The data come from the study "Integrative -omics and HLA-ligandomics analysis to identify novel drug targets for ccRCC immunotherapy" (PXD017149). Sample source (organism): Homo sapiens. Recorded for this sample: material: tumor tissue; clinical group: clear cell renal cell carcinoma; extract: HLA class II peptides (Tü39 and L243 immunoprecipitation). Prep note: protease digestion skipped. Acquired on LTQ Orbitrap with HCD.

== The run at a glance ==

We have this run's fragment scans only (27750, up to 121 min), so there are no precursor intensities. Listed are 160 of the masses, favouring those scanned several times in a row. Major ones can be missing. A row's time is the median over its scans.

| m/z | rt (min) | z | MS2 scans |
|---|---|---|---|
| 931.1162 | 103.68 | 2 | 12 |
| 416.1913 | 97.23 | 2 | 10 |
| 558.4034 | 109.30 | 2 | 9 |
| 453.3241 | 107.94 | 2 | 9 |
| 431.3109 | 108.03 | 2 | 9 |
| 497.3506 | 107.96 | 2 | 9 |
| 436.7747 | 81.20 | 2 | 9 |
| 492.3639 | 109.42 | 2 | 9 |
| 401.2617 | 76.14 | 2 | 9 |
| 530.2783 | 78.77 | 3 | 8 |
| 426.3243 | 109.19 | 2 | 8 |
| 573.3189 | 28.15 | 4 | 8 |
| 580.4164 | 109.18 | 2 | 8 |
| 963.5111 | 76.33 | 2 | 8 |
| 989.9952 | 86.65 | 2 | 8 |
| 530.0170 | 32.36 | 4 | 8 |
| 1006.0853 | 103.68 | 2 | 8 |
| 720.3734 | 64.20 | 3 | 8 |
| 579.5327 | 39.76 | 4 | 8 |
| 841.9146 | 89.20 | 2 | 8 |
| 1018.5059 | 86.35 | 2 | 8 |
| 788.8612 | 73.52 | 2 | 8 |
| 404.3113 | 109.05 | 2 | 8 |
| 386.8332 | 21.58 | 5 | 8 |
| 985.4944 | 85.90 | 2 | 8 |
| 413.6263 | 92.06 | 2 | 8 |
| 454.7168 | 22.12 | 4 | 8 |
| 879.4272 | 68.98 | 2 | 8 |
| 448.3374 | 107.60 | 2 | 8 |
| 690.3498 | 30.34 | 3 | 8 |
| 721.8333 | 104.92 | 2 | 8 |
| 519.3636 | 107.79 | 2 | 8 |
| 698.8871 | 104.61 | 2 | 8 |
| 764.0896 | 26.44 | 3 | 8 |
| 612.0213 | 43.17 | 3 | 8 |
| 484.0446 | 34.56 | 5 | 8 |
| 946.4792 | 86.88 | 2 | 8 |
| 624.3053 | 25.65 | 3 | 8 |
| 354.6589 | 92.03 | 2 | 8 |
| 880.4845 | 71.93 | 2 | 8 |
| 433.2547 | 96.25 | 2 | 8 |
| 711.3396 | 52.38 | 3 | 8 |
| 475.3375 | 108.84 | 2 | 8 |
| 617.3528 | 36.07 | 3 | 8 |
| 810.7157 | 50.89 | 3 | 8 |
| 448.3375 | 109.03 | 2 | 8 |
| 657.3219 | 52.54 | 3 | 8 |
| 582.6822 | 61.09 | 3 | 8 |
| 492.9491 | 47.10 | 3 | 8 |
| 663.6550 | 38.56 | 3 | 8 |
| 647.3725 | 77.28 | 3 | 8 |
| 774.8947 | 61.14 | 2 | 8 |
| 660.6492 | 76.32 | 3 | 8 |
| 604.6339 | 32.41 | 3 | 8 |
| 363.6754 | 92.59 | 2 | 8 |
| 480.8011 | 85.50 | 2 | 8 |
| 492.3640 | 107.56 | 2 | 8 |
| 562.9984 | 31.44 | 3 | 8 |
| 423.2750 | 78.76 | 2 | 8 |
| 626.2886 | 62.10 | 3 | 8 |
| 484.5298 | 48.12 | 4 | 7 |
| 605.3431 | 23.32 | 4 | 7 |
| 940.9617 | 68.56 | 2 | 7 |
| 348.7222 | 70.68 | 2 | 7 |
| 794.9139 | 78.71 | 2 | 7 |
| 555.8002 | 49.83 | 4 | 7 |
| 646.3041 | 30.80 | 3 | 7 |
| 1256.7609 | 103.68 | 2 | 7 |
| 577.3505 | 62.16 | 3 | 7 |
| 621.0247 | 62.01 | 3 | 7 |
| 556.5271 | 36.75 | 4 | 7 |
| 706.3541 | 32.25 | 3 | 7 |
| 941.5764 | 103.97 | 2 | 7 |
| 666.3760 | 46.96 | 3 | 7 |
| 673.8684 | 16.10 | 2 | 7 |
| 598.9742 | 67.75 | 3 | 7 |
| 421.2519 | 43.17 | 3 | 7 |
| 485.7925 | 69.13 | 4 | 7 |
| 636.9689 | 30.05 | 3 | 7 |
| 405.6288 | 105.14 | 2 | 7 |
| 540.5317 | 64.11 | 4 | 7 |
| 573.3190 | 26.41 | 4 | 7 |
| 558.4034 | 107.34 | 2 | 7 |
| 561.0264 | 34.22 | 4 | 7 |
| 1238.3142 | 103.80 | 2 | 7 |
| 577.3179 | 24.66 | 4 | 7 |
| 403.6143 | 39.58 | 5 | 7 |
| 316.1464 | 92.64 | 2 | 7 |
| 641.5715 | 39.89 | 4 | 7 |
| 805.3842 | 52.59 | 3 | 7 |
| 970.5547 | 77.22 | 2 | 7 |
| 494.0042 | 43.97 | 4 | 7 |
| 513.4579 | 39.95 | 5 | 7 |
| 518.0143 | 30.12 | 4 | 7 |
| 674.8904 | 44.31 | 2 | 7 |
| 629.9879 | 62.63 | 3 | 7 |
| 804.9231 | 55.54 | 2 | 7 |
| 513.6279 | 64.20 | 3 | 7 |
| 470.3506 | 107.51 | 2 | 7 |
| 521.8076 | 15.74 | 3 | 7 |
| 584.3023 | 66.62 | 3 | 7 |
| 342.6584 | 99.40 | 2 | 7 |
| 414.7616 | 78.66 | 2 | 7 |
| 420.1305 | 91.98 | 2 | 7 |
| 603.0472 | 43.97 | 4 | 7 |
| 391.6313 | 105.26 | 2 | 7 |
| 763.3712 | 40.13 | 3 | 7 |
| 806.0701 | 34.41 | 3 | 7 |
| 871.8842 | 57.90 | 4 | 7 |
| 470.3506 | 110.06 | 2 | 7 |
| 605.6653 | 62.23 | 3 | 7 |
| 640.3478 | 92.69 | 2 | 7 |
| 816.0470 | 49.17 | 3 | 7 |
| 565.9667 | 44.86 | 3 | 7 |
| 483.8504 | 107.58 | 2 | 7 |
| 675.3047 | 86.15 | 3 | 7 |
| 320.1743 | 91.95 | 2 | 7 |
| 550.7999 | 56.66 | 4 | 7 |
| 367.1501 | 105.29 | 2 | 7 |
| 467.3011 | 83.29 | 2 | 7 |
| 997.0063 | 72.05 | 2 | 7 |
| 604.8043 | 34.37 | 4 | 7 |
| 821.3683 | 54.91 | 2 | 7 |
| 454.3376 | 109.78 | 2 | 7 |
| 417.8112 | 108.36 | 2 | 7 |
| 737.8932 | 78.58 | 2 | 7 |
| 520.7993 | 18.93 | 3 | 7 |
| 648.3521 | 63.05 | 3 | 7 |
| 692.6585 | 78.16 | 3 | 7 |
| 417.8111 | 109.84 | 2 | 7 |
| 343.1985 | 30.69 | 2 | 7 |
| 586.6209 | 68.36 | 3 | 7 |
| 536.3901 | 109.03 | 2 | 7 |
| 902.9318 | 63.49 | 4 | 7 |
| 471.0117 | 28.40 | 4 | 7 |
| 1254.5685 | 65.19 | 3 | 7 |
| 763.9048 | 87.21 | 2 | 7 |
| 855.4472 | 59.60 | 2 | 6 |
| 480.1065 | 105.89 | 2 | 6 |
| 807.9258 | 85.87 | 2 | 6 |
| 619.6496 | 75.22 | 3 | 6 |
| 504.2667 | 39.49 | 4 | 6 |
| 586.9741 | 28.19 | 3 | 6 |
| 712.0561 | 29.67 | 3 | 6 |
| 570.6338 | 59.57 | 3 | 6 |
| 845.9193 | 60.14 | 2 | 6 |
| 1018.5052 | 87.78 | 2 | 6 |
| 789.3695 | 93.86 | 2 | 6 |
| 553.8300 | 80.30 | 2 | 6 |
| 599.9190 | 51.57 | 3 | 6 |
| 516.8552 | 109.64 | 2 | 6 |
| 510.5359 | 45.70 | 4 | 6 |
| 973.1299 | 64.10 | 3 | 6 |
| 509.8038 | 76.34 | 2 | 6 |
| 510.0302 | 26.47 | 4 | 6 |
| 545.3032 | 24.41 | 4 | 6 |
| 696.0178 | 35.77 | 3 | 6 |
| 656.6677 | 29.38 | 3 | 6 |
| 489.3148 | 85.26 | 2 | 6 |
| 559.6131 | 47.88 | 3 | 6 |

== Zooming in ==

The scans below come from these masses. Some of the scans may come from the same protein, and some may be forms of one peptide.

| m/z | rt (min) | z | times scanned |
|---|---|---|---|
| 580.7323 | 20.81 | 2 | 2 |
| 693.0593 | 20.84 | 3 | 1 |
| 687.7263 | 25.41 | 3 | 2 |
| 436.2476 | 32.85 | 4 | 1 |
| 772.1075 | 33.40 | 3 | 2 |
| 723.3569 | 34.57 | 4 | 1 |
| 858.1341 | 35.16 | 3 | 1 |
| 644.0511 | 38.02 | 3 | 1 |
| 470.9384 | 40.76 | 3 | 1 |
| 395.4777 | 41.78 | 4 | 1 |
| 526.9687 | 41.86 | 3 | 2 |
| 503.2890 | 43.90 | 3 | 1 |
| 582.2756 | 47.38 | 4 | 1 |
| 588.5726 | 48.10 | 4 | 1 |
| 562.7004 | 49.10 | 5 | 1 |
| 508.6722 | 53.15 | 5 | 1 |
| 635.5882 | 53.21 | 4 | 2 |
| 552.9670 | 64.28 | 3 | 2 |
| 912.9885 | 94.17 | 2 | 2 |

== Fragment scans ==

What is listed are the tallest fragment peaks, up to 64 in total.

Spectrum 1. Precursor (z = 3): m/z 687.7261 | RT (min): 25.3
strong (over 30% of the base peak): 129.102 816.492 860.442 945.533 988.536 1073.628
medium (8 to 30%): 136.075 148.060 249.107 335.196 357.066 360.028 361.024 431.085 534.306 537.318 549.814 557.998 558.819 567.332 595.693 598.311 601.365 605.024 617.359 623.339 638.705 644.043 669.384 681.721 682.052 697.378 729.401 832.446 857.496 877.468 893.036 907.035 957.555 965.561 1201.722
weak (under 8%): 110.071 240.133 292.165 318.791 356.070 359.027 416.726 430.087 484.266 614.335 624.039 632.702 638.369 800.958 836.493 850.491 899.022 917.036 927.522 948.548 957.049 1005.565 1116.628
Leading candidate: MPVRNVYKKEKARVITE
ID confidence: firm
Runners-up: none in contention
From: Large ribosomal subunit protein eL13 (RPL13, P26373)
Annotation: 136.08 [Y immonium]; 148.06 [y1]; 249.11 [y2]; 292.17 [int YK]; 484.27 [b4]; 537.32 [y9++]; 549.81 [b9-H2O++]; 558.82 [b9++]; 598.31 [b5]; 601.37 [y10++]; 614.34 [b10-H2O++]; 617.36 [y5]; 623.34 [b10++]; 644.04 [y16+++]; 669.38 [a6]; 681.72 [prec-H2O+++]; 682.05 [prec-NH3+++]; 697.38 [b6]; 729.40 [int PVRNVY]; 800.96 [b13++]; 816.49 [y7]; 832.45 [a7]; 850.49 [b14++]; 860.44 [b7]; 907.04 [b15++]; 917.04 [y15++]; 927.52 [y8-H2O]; 945.53 [y8]; 948.55 [b16-H2O++]; 957.05 [y16-NH3++]; 957.56 [b16++]; 965.56 [y16++]; 988.54 [b8]; 1073.63 [y9]; 1116.63 [b9]; 1201.72 [y10]

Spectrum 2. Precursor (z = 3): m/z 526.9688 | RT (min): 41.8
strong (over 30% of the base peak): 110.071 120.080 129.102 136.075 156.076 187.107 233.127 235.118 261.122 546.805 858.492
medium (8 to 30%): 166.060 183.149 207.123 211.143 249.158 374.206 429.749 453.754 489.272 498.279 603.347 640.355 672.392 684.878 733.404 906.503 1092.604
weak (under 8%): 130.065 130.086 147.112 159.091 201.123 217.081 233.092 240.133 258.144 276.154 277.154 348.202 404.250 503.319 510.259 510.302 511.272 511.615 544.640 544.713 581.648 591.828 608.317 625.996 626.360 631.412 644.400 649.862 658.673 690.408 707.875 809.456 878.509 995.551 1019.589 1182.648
Leading candidate: LPYLPHPARPLHPA
ID confidence: good
Runners-up: none in contention
From: Taperin (TPRN, Q4KMQ1)
Annotation: 110.07 [H immonium]; 136.08 [Y immonium]; 183.15 [a2]; 187.11 [y2]; 207.12 [int PH-CO]; 211.14 [b2]; 233.13 [int PY-CO]; 235.12 [int PH]; 249.16 [int YL-CO]; 261.12 [int PY]; 277.15 [int YL]; 348.20 [int LPH]; 374.21 [b3]; 429.75 [y8++]; 489.27 [y13+++]; 498.28 [y9++]; 546.81 [y10++]; 603.35 [y11++]; 608.32 [int PYLPH]; 672.39 [int PARPLH]; 684.88 [y12++]; 690.41 [y6]; 733.40 [y13++]; 858.49 [y8]; 995.55 [y9]; 1092.60 [y10]

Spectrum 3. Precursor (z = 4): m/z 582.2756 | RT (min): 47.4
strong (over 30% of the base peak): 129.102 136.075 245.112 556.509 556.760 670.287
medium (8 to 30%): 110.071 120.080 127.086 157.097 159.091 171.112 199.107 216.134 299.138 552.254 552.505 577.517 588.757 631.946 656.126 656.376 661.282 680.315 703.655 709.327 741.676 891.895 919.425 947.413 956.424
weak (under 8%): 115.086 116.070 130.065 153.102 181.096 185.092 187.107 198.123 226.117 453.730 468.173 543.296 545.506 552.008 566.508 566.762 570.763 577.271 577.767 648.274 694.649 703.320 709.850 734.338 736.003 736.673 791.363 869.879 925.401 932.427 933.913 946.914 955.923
Leading candidate: KADTEKWAEGGGHSRERADEP
ID confidence: fair
Runners-up: none in contention
From: Secretogranin-1 (CHGB, P05060), if the peptide is right
Annotation: 110.07 [H immonium]; 116.07 [y1]; 159.09 [W immonium]; 245.11 [y2]; 577.27 [y10++]; 577.77 [prec-H2O++++]; 734.34 [y14++]; 947.41 [y17-NH3++]; 955.92 [y17++]; 956.42 [y17++ isotope]

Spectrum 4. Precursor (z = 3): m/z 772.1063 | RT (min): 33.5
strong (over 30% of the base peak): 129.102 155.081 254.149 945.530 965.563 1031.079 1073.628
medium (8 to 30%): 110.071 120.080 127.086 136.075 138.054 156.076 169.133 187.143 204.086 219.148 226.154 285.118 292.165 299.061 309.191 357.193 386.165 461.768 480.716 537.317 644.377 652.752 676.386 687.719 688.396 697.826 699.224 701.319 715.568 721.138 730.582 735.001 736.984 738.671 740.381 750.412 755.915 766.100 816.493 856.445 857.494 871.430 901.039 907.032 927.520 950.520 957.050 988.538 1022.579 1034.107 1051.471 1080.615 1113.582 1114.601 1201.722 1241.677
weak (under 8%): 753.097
Relative to scan 1, this peptide measures about 253.14 Da heavier. Shared peaks include that scan's y7, y8, y9, y9++, y10 and y16++. Moved by the same mass, divided by the ion's charge: that scan's b6 to 950.52 (b9 here), b7 to 1113.58 (b10 here), b8 to 1241.68 (b11 here), b13++ to 927.52 (b16++ here).
Leading candidate: GPVMPVRNVYKKEKARVITE
ID confidence: firm
Runners-up: none in contention
From: Large ribosomal subunit protein eL13 (RPL13, P26373)
Annotation: 127.09 [a2]; 136.08 [Y immonium]; 155.08 [b2]; 226.15 [a3]; 254.15 [b3]; 292.17 [int YK]; 537.32 [y9++]; 676.39 [b12-H2O++]; 687.72 [y17+++]; 688.40 [y6]; 753.10 [y19+++]; 766.10 [prec-H2O+++]; 816.49 [y7]; 927.52 [b16++]; 945.53 [y8]; 950.52 [b9]; 957.05 [y16-NH3++]; 965.56 [y16++]; 1031.08 [y17++]; 1073.63 [y9]; 1080.62 [y18++]; 1113.58 [b10]; 1201.72 [y10]; 1241.68 [b11]

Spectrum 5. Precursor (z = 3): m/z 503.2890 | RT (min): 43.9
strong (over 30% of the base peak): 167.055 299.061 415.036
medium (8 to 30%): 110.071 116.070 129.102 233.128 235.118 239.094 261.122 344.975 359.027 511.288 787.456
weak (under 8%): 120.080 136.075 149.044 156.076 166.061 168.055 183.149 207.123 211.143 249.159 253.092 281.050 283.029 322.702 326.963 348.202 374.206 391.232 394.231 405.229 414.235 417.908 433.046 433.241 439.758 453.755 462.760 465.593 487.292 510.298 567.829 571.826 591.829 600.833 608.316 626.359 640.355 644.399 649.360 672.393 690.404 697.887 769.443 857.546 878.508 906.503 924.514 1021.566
Relative to scan 2, the neutral mass is about 71.04 Da lighter. Recurring here: that scan's b2 and b3. Moved by the same mass, divided by the ion's charge: that scan's y2 to 116.07 (y1 here), y8 to 787.46 (y7 here), y8++ to 394.23 (y7++ here), y9 to 924.51 (y8 here), y9++ to 462.76 (y8++ here).
Leading candidate: LPYLPHPARPLHP
ID confidence: firm
Runners-up: none in contention
From: Taperin (TPRN, Q4KMQ1)
Annotation: 110.07 [H immonium]; 116.07 [y1]; 136.08 [Y immonium]; 183.15 [a2]; 211.14 [b2]; 235.12 [y2-H2O]; 348.20 [y3-H2O]; 374.21 [b3]; 394.23 [y7++]; 433.24 [y11+++]; 462.76 [y8++]; 465.59 [y12+++]; 487.29 [b4]; 511.29 [y9++]; 567.83 [y10++]; 571.83 [b10++]; 608.32 [int PYLPH]; 649.36 [y11++]; 672.39 [int PARPLH]; 690.40 [y6]; 697.89 [y12++]; 787.46 [y7]; 924.51 [y8]; 1021.57 [y9]

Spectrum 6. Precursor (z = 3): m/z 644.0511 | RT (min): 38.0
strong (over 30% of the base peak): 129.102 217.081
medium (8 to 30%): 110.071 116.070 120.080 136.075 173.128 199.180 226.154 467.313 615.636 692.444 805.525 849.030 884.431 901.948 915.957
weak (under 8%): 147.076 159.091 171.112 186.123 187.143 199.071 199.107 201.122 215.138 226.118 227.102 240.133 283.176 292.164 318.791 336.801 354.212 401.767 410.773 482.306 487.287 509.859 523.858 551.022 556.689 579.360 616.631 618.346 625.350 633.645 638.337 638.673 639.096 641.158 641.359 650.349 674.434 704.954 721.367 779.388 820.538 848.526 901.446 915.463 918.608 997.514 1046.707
Leading candidate: KPGKAPKLLIYKASSLES
ID confidence: firm
Runners-up: none in contention
From: Immunoglobulin kappa variable 1-5 (IGKV1-5, P01602)
Annotation: 136.08 [Y immonium]; 217.08 [y2-H2O]; 226.15 [b2]; 283.18 [b3]; 354.21 [int PGKA]; 401.77 [b8-H2O++]; 410.77 [b8++]; 467.31 [b9++]; 482.31 [b5]; 523.86 [b10++]; 579.36 [b6]; 704.95 [b13++]; 721.37 [y7]; 820.54 [b8]; 848.53 [b16++]; 849.03 [b16++ isotope]; 884.43 [y8]; 997.51 [y9]; 1046.71 [b10]

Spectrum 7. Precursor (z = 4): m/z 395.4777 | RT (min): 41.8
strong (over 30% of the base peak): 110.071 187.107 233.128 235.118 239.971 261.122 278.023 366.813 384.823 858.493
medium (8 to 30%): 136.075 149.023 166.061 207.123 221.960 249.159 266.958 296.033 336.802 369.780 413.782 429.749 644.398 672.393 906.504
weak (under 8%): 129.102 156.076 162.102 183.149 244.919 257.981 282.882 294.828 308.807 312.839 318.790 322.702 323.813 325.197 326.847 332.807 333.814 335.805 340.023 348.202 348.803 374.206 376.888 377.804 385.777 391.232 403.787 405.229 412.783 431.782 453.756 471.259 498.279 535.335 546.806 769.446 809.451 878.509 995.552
The same neutral mass as scan 2, in a different charge state and at about the same time. The peaks in common include that scan's b3, y2, y8, y8++, y9, y9++ and y10++.
Leading candidate: LPYLPHPARPLHPA
ID confidence: good
Runners-up: none in contention
From: Taperin (TPRN, Q4KMQ1)
Annotation: 110.07 [H immonium]; 136.08 [Y immonium]; 183.15 [a2]; 187.11 [y2]; 325.20 [int PAR]; 348.20 [int LPH]; 374.21 [b3]; 429.75 [y8++]; 471.26 [int PYLP]; 498.28 [y9++]; 535.34 [int PARPL]; 546.81 [y10++]; 672.39 [int PARPLH]; 858.49 [y8]; 995.55 [y9]

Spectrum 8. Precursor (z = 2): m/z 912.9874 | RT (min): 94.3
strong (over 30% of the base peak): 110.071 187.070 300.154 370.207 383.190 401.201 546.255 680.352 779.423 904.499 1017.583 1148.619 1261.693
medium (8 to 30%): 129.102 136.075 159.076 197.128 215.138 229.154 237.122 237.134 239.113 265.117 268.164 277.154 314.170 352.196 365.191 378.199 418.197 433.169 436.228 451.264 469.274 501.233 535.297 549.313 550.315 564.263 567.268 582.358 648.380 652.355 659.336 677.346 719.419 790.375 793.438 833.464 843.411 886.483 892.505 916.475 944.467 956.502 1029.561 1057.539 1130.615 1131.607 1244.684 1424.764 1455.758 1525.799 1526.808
Leading candidate: DALTYLMLANHLVHTL
ID confidence: firm
Runners-up: none in contention
From: 1,4-alpha-glucan-branching enzyme (GBE1, Q04446)
Annotation: 110.07 [H immonium]; 136.08 [Y immonium]; 159.08 [a2]; 187.07 [b2]; 215.14 [y2-H2O]; 237.12 [int TY-CO]; 237.13 [int VH]; 239.11 [int HT]; 265.12 [int TY]; 277.15 [int YL]; 300.15 [b3]; 352.20 [y3-H2O]; 365.19 [int NHL]; 370.21 [y3]; 378.20 [int LTY]; 383.19 [b4-H2O]; 401.20 [b4]; 436.23 [int LANH]; 451.26 [y4-H2O]; 469.27 [y4]; 546.26 [b5-H2O]; 564.26 [b5]; 582.36 [y5]; 659.34 [b6-H2O]; 677.35 [b6]; 719.42 [y6]; 790.38 [b7-H2O]; 833.46 [y7]; 886.48 [y8-H2O]; 904.50 [y8]; 1017.58 [y9]; 1130.62 [y10-H2O]; 1148.62 [y10]; 1244.68 [y11-NH3]; 1261.69 [y11]; 1424.76 [y12]; 1455.76 [b13]; 1525.80 [y13]; 1526.81 [y13 isotope]

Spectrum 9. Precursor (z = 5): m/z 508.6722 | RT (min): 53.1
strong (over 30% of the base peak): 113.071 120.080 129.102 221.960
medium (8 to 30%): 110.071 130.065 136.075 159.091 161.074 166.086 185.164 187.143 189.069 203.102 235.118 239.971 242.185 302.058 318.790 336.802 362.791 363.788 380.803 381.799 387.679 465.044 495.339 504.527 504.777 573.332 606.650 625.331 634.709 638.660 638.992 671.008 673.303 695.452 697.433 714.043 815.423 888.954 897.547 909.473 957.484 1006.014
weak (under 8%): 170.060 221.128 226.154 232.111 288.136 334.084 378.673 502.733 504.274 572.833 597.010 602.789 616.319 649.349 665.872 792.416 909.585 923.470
Leading candidate: GMVLKPHFHKDWQRRVATWF
ID confidence: good
Runners-up: none in contention
From: Large ribosomal subunit protein eL13 (RPL13, P26373)
Annotation: 110.07 [H immonium]; 120.08 [F immonium]; 159.09 [W immonium]; 161.07 [a2]; 166.09 [y1]; 189.07 [b2]; 288.14 [b3]; 625.33 [y9++]; 638.66 [y14+++]; 638.99 [y14+++ isotope]; 671.01 [y15+++]; 815.42 [y12++]; 888.95 [y13++]; 957.48 [y14++]; 1006.01 [y15++]

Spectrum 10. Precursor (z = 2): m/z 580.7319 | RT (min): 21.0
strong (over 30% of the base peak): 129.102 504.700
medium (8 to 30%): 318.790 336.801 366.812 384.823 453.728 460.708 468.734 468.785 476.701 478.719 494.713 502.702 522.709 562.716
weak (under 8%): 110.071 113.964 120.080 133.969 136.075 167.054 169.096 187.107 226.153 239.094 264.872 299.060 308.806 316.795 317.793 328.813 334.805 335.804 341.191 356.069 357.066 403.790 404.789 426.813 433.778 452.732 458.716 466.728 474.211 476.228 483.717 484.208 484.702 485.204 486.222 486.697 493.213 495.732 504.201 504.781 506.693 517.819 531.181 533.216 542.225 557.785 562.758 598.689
Leading candidate: no peptide assigned

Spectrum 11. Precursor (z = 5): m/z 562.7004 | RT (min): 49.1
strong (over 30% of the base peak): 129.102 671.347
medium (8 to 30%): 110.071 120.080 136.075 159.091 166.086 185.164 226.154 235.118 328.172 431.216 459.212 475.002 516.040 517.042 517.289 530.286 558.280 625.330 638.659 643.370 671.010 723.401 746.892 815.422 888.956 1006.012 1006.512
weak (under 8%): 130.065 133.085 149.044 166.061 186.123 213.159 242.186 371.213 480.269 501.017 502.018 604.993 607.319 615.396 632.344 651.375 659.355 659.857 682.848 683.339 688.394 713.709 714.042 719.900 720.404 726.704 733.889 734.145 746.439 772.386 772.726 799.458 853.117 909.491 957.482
Compared with scan 9, the neutral mass is about 270.14 Da heavier. The peaks in common include that scan's y1, y9++, y12++, y13++, y14++, y14+++, y15++ and y15+++. Moved by the same mass: scan 9's b2 to 459.21 (b4 here), b3 to 558.28 (b5 here).
Leading candidate: RNGMVLKPHFHKDWQRRVATWF
ID confidence: firm
Runners-up: none in contention
From: Large ribosomal subunit protein eL13 (RPL13, P26373)
Annotation: 110.07 [H immonium]; 120.08 [F immonium]; 159.09 [W immonium]; 166.09 [y1]; 328.17 [b3]; 431.22 [a4]; 459.21 [b4]; 517.29 [b9++]; 530.29 [a5]; 558.28 [b5]; 625.33 [y9++]; 638.66 [y14+++]; 659.36 [b11++]; 659.86 [b11++ isotope]; 671.01 [y15+++]; 671.35 [y15+++ isotope]; 682.85 [y10++]; 713.71 [y16+++]; 714.04 [y16+++ isotope]; 723.40 [b12++]; 746.89 [y11++]; 799.46 [b7]; 815.42 [y12++]; 888.96 [y13++]; 957.48 [y14++]; 1006.01 [y15++]; 1006.51 [y15++ isotope]

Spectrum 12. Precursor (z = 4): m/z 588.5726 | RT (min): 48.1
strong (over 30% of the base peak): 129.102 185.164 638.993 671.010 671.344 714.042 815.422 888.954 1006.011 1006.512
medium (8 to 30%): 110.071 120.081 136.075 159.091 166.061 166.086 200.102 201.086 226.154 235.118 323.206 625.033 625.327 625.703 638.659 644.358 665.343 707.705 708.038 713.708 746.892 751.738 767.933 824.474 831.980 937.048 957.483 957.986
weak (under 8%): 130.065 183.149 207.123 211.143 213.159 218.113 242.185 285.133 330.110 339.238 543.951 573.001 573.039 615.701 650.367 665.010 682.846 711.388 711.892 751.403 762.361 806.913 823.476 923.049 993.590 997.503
Against scan 9, the neutral mass is about 188.06 Da lighter. Recurring here: scan 9's y1, y9++, y12++, y13++, y14++, y14+++, y15++ and y15+++.
Leading candidate: VLKPHFHKDWQRRVATWF
ID confidence: firm
Runners-up: none in contention
From: Large ribosomal subunit protein eL13 (RPL13, P26373)
Annotation: 110.07 [H immonium]; 120.08 [F immonium]; 159.09 [W immonium]; 166.09 [y1]; 185.16 [a2]; 211.14 [b4-NH3++]; 213.16 [b2]; 339.24 [int LKP]; 543.95 [y12+++]; 625.33 [y9++]; 638.66 [y14+++]; 638.99 [y14+++ isotope]; 671.01 [y15+++]; 671.34 [y15+++ isotope]; 682.85 [y10++]; 713.71 [y16+++]; 714.04 [y16+++ isotope]; 746.89 [y11++]; 751.40 [y17+++]; 751.74 [y17+++ isotope]; 762.36 [int PHFHKD]; 806.91 [y12-NH3++]; 815.42 [y12++]; 888.95 [y13++]; 957.48 [y14++]; 957.99 [y14++ isotope]; 997.50 [y15-NH3++]; 1006.01 [y15++]; 1006.51 [y15++ isotope]

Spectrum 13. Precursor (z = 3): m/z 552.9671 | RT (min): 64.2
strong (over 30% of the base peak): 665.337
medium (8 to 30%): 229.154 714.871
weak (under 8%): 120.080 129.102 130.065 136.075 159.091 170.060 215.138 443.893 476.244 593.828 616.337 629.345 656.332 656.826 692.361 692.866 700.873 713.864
Leading candidate: [Gln->pyro-Glu]-QSWRKERFLDVPL
ID confidence: tentative
Runners-up: none in contention
From: Folate receptor beta (FOLR2, P14207), if the peptide is right
Annotation: 120.08 [F immonium]; 159.09 [W immonium]; 229.15 [y2]; 656.33 [b10-H2O++]; 656.83 [b10-NH3++]; 665.34 [b10++]; 714.87 [b11++]

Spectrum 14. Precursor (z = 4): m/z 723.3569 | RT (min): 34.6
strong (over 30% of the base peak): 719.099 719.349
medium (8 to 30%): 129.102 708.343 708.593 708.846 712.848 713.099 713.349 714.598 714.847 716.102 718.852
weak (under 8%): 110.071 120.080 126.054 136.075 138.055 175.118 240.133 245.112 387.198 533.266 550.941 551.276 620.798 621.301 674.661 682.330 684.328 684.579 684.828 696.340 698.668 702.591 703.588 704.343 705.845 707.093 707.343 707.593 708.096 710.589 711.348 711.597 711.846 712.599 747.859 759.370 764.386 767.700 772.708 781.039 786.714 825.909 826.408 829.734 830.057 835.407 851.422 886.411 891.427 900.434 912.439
Leading candidate: no confident match

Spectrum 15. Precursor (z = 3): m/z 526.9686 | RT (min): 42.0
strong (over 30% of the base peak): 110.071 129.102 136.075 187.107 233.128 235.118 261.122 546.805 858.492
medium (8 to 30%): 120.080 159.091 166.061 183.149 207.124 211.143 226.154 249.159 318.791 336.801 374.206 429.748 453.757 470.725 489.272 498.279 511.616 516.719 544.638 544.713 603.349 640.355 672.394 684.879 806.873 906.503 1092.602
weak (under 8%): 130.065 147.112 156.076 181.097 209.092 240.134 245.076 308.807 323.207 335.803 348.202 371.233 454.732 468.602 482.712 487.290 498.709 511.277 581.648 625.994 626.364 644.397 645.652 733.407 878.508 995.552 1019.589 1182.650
Same precursor as scan 2 and at about the same time. Recurring here: scan 2's y9, y9++, y10, y10++, y11++, y12++, y13++ and y13+++.
Leading candidate: LPYLPHPARPLHPA
ID confidence: good
Runners-up: none in contention
From: Taperin (TPRN, Q4KMQ1)
Annotation: 110.07 [H immonium]; 136.08 [Y immonium]; 183.15 [a2]; 187.11 [y2]; 207.12 [int PH-CO]; 211.14 [b2]; 233.13 [int PY-CO]; 235.12 [int PH]; 261.12 [int PY]; 348.20 [int LPH]; 374.21 [b3]; 429.75 [y8++]; 487.29 [b4]; 489.27 [y13+++]; 498.28 [y9++]; 546.81 [y10++]; 603.35 [y11++]; 672.39 [int PARPLH]; 684.88 [y12++]; 733.41 [y13++]; 858.49 [y8]; 995.55 [y9]; 1092.60 [y10]

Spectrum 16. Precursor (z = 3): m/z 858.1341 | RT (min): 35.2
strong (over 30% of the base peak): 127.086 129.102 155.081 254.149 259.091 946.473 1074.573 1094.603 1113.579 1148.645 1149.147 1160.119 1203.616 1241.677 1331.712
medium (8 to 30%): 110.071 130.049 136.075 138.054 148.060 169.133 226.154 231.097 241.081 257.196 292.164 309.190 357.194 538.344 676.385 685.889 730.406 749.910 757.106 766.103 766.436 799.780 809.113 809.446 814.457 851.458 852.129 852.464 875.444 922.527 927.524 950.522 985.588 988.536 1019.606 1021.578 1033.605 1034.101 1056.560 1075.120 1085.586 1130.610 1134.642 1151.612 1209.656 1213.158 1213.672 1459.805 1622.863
Against scan 4, the neutral mass is about 258.08 Da heavier. Shared peaks include that scan's b2, b3, b9, b10, b11 and b16++. Shifted by that mass: scan 4's y6 to 946.47 (y8 here), y7 to 1074.57 (y9 here), y8 to 1203.62 (y10 here), y9 to 1331.71 (y11 here), y10 to 1459.81 (y12 here).
Leading candidate: GPVMPVRNVYKKEKARVITEEE
ID confidence: firm
Runners-up: none in contention
From: Large ribosomal subunit protein eL13 (RPL13, P26373)
Annotation: 127.09 [a2]; 130.05 [y1-H2O]; 136.08 [Y immonium]; 148.06 [y1]; 155.08 [b2]; 226.15 [a3]; 231.10 [int TE]; 254.15 [b3]; 257.20 [int KK]; 259.09 [y2-H2O]; 292.16 [int YK]; 676.39 [b12-H2O++]; 730.41 [y12++]; 749.91 [b13++]; 851.46 [b8]; 852.13 [prec-H2O+++]; 852.46 [prec-H2O+++ isotope]; 875.44 [y7]; 922.53 [a9]; 927.52 [b16++]; 946.47 [y8]; 950.52 [b9]; 1033.61 [b18++]; 1034.10 [b18++ isotope]; 1056.56 [y9-H2O]; 1074.57 [y9]; 1075.12 [b19-H2O++]; 1085.59 [a10]; 1094.60 [y18++]; 1113.58 [b10]; 1148.65 [b20++]; 1149.15 [b20++ isotope]; 1151.61 [y19-NH3++]; 1160.12 [y19++]; 1203.62 [y10]; 1209.66 [y20++]; 1213.16 [b21++]; 1241.68 [b11]; 1331.71 [y11]; 1459.81 [y12]; 1622.86 [y13]

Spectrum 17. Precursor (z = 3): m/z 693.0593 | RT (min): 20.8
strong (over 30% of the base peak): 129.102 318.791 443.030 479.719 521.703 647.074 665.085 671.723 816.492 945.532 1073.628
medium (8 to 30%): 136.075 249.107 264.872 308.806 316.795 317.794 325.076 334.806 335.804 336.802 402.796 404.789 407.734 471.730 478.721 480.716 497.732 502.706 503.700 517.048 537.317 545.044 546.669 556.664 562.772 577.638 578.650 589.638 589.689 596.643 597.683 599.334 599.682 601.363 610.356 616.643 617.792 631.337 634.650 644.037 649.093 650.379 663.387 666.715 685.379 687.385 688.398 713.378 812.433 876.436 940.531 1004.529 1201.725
Compared with scan 1, this peptide measures about 16.00 Da heavier. Recurring here: that scan's y2, y7, y8, y9, y9++, y10 and y10++. Shifted by that mass, divided by the ion's charge: scan 1's b6 to 713.38, b7 to 876.44, b8 to 1004.53, b10++ to 631.34.
Leading candidate: M[Oxidation]PVRNVYKKEKARVITE
ID confidence: good
Runners-up: none in contention
From: Large ribosomal subunit protein eL13 (RPL13, P26373)
Annotation: 136.08 [Y immonium]; 249.11 [y2]; 537.32 [y9++]; 601.36 [y10++]; 631.34 [b10++]; 671.72 [prec-CH4SO+++]; 685.38 [a6]; 687.39 [prec-NH3+++]; 688.40 [y6]; 713.38 [b6]; 812.43 [b7-CH4SO]; 816.49 [y7]; 876.44 [b7]; 940.53 [b8-CH4SO]; 945.53 [y8]; 1004.53 [b8]; 1073.63 [y9]; 1201.73 [y10]

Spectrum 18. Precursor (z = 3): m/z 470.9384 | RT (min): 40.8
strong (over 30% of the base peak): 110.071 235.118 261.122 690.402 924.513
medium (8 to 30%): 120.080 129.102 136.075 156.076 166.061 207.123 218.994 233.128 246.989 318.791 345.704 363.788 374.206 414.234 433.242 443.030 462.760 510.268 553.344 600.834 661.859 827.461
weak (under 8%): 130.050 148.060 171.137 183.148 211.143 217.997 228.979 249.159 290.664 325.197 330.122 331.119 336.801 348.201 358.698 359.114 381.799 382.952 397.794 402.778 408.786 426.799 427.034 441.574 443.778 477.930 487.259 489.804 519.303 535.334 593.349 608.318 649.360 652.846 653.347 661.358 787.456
Against scan 5, this peptide measures about 97.05 Da lighter. Recurring here: that scan's b2 and b3. Moved by the same mass, divided by the ion's charge: that scan's y6 to 593.35 (y5 here), y7 to 690.40 (y6 here), y7++ to 345.70 (y6++ here), y8 to 827.46 (y7 here), y8++ to 414.23 (y7++ here).
Leading candidate: LPYLPHPARPLH
ID confidence: firm
Runners-up: none in contention
From: Taperin (TPRN, Q4KMQ1)
Annotation: 110.07 [H immonium]; 136.08 [Y immonium]; 156.08 [y1]; 183.15 [a2]; 207.12 [int PH-CO]; 211.14 [b2]; 233.13 [int PY-CO]; 235.12 [int PH]; 261.12 [int PY]; 325.20 [int PAR]; 345.70 [y6++]; 348.20 [y3-H2O]; 374.21 [b3]; 414.23 [y7++]; 433.24 [y11+++]; 462.76 [y8++]; 519.30 [y9++]; 535.33 [int PARPL]; 593.35 [y5]; 600.83 [y10++]; 608.32 [int PYLPH]; 649.36 [y11++]; 690.40 [y6]; 827.46 [y7]; 924.51 [y8]

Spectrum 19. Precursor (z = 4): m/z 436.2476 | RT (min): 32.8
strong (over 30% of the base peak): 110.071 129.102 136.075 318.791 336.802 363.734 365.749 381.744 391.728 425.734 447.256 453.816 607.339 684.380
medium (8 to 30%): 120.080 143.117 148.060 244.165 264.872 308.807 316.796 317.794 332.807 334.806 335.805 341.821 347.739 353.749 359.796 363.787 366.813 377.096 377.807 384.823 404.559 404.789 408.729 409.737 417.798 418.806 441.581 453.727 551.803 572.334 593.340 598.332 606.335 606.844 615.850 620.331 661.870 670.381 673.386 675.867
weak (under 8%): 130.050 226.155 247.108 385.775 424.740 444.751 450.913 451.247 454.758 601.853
Leading candidate: KPRSLRIYESHVGIS
ID confidence: fair
Runners-up: none in contention
From: 1,4-alpha-glucan-branching enzyme (GBE1, Q04446), if the peptide is right
Annotation: 110.07 [H immonium]; 136.08 [Y immonium]; 226.16 [b2]; 572.33 [b9++]; 606.84 [b10-H2O++]; 607.34 [b10-NH3++]; 615.85 [b10++]; 675.87 [b11-NH3++]; 684.38 [b11++]

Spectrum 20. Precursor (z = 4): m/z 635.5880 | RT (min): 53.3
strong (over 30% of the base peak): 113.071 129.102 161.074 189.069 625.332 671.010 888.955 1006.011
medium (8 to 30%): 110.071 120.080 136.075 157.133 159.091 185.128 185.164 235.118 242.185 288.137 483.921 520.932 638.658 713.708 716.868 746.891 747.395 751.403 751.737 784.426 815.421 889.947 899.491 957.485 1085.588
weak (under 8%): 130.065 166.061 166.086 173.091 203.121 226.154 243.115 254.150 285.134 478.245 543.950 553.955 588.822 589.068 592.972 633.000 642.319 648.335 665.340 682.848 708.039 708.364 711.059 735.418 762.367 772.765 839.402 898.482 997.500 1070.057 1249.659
The same neutral mass as scan 9, in a different charge state and at about the same time. Shared peaks include that scan's y1, y9++, y12++, y13++, y14++, y14+++, y15++ and y15+++.
Leading candidate: GMVLKPHFHKDWQRRVATWF
ID confidence: firm
Runners-up: none in contention
From: Large ribosomal subunit protein eL13 (RPL13, P26373)
Annotation: 110.07 [H immonium]; 120.08 [F immonium]; 159.09 [W immonium]; 161.07 [a2]; 166.09 [y1]; 173.09 [int AT]; 189.07 [b2]; 226.15 [int KP]; 235.12 [int PH]; 242.19 [int LK]; 285.13 [int HF]; 288.14 [b3]; 543.95 [y12+++]; 592.97 [y13+++]; 625.33 [y9++]; 638.66 [y14+++]; 671.01 [y15+++]; 682.85 [y10++]; 713.71 [y16+++]; 746.89 [y11++]; 747.40 [y11++ isotope]; 751.40 [y17+++]; 751.74 [y17+++ isotope]; 762.37 [int PHFHKD]; 784.43 [y18+++]; 815.42 [y12++]; 888.96 [y13++]; 957.49 [y14++]; 997.50 [y15-NH3++]; 1006.01 [y15++]; 1070.06 [y16++]; 1085.59 [b18-H2O++]; 1249.66 [y9]

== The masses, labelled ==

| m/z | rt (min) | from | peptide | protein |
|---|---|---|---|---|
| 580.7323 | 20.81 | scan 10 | no label | - |
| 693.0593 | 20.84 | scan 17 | M[Oxidation]PVRNVYKKEKARVITE | RPL13 |
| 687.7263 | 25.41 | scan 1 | MPVRNVYKKEKARVITE | RPL13 |
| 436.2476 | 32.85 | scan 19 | KPRSLRIYESHVGIS (uncertain) | GBE1, if the peptide is right |
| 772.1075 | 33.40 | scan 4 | GPVMPVRNVYKKEKARVITE | RPL13 |
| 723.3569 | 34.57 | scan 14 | no label | - |
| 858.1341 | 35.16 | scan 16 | GPVMPVRNVYKKEKARVITEEE | RPL13 |
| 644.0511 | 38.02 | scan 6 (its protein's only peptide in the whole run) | KPGKAPKLLIYKASSLES | IGKV1-5 (rests on one peptide) |
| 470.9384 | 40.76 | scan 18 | LPYLPHPARPLH | TPRN |
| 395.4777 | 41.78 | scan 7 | LPYLPHPARPLHPA | TPRN |
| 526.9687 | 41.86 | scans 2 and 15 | LPYLPHPARPLHPA | TPRN |
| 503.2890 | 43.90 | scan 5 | LPYLPHPARPLHP | TPRN |
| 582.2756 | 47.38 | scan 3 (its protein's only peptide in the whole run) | KADTEKWAEGGGHSRERADEP (uncertain) | CHGB, if the peptide is right (rests on one peptide) |
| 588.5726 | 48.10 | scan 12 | VLKPHFHKDWQRRVATWF | RPL13 |
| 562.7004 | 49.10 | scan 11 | RNGMVLKPHFHKDWQRRVATWF | RPL13 |
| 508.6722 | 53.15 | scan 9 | GMVLKPHFHKDWQRRVATWF | RPL13 |
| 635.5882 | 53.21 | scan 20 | GMVLKPHFHKDWQRRVATWF | RPL13 |
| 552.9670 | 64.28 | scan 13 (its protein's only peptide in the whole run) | [Gln->pyro-Glu]-QSWRKERFLDVPL (uncertain) | FOLR2, if the peptide is right (rests on one peptide) |
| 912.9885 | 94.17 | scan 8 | DALTYLMLANHLVHTL | GBE1 |

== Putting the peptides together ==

- Scans 1, 4, 9, 11, 12, 16, 17 and 20: 6 peptides of Large ribosomal subunit protein eL13 (RPL13, P26373). These scans cover residues 5-26 and 152-173 of its 211 residues.
- Scans 2, 5, 7, 15 and 18: 3 peptides of Taperin (TPRN, Q4KMQ1). These scans cover residues 472-485 of its 711 residues.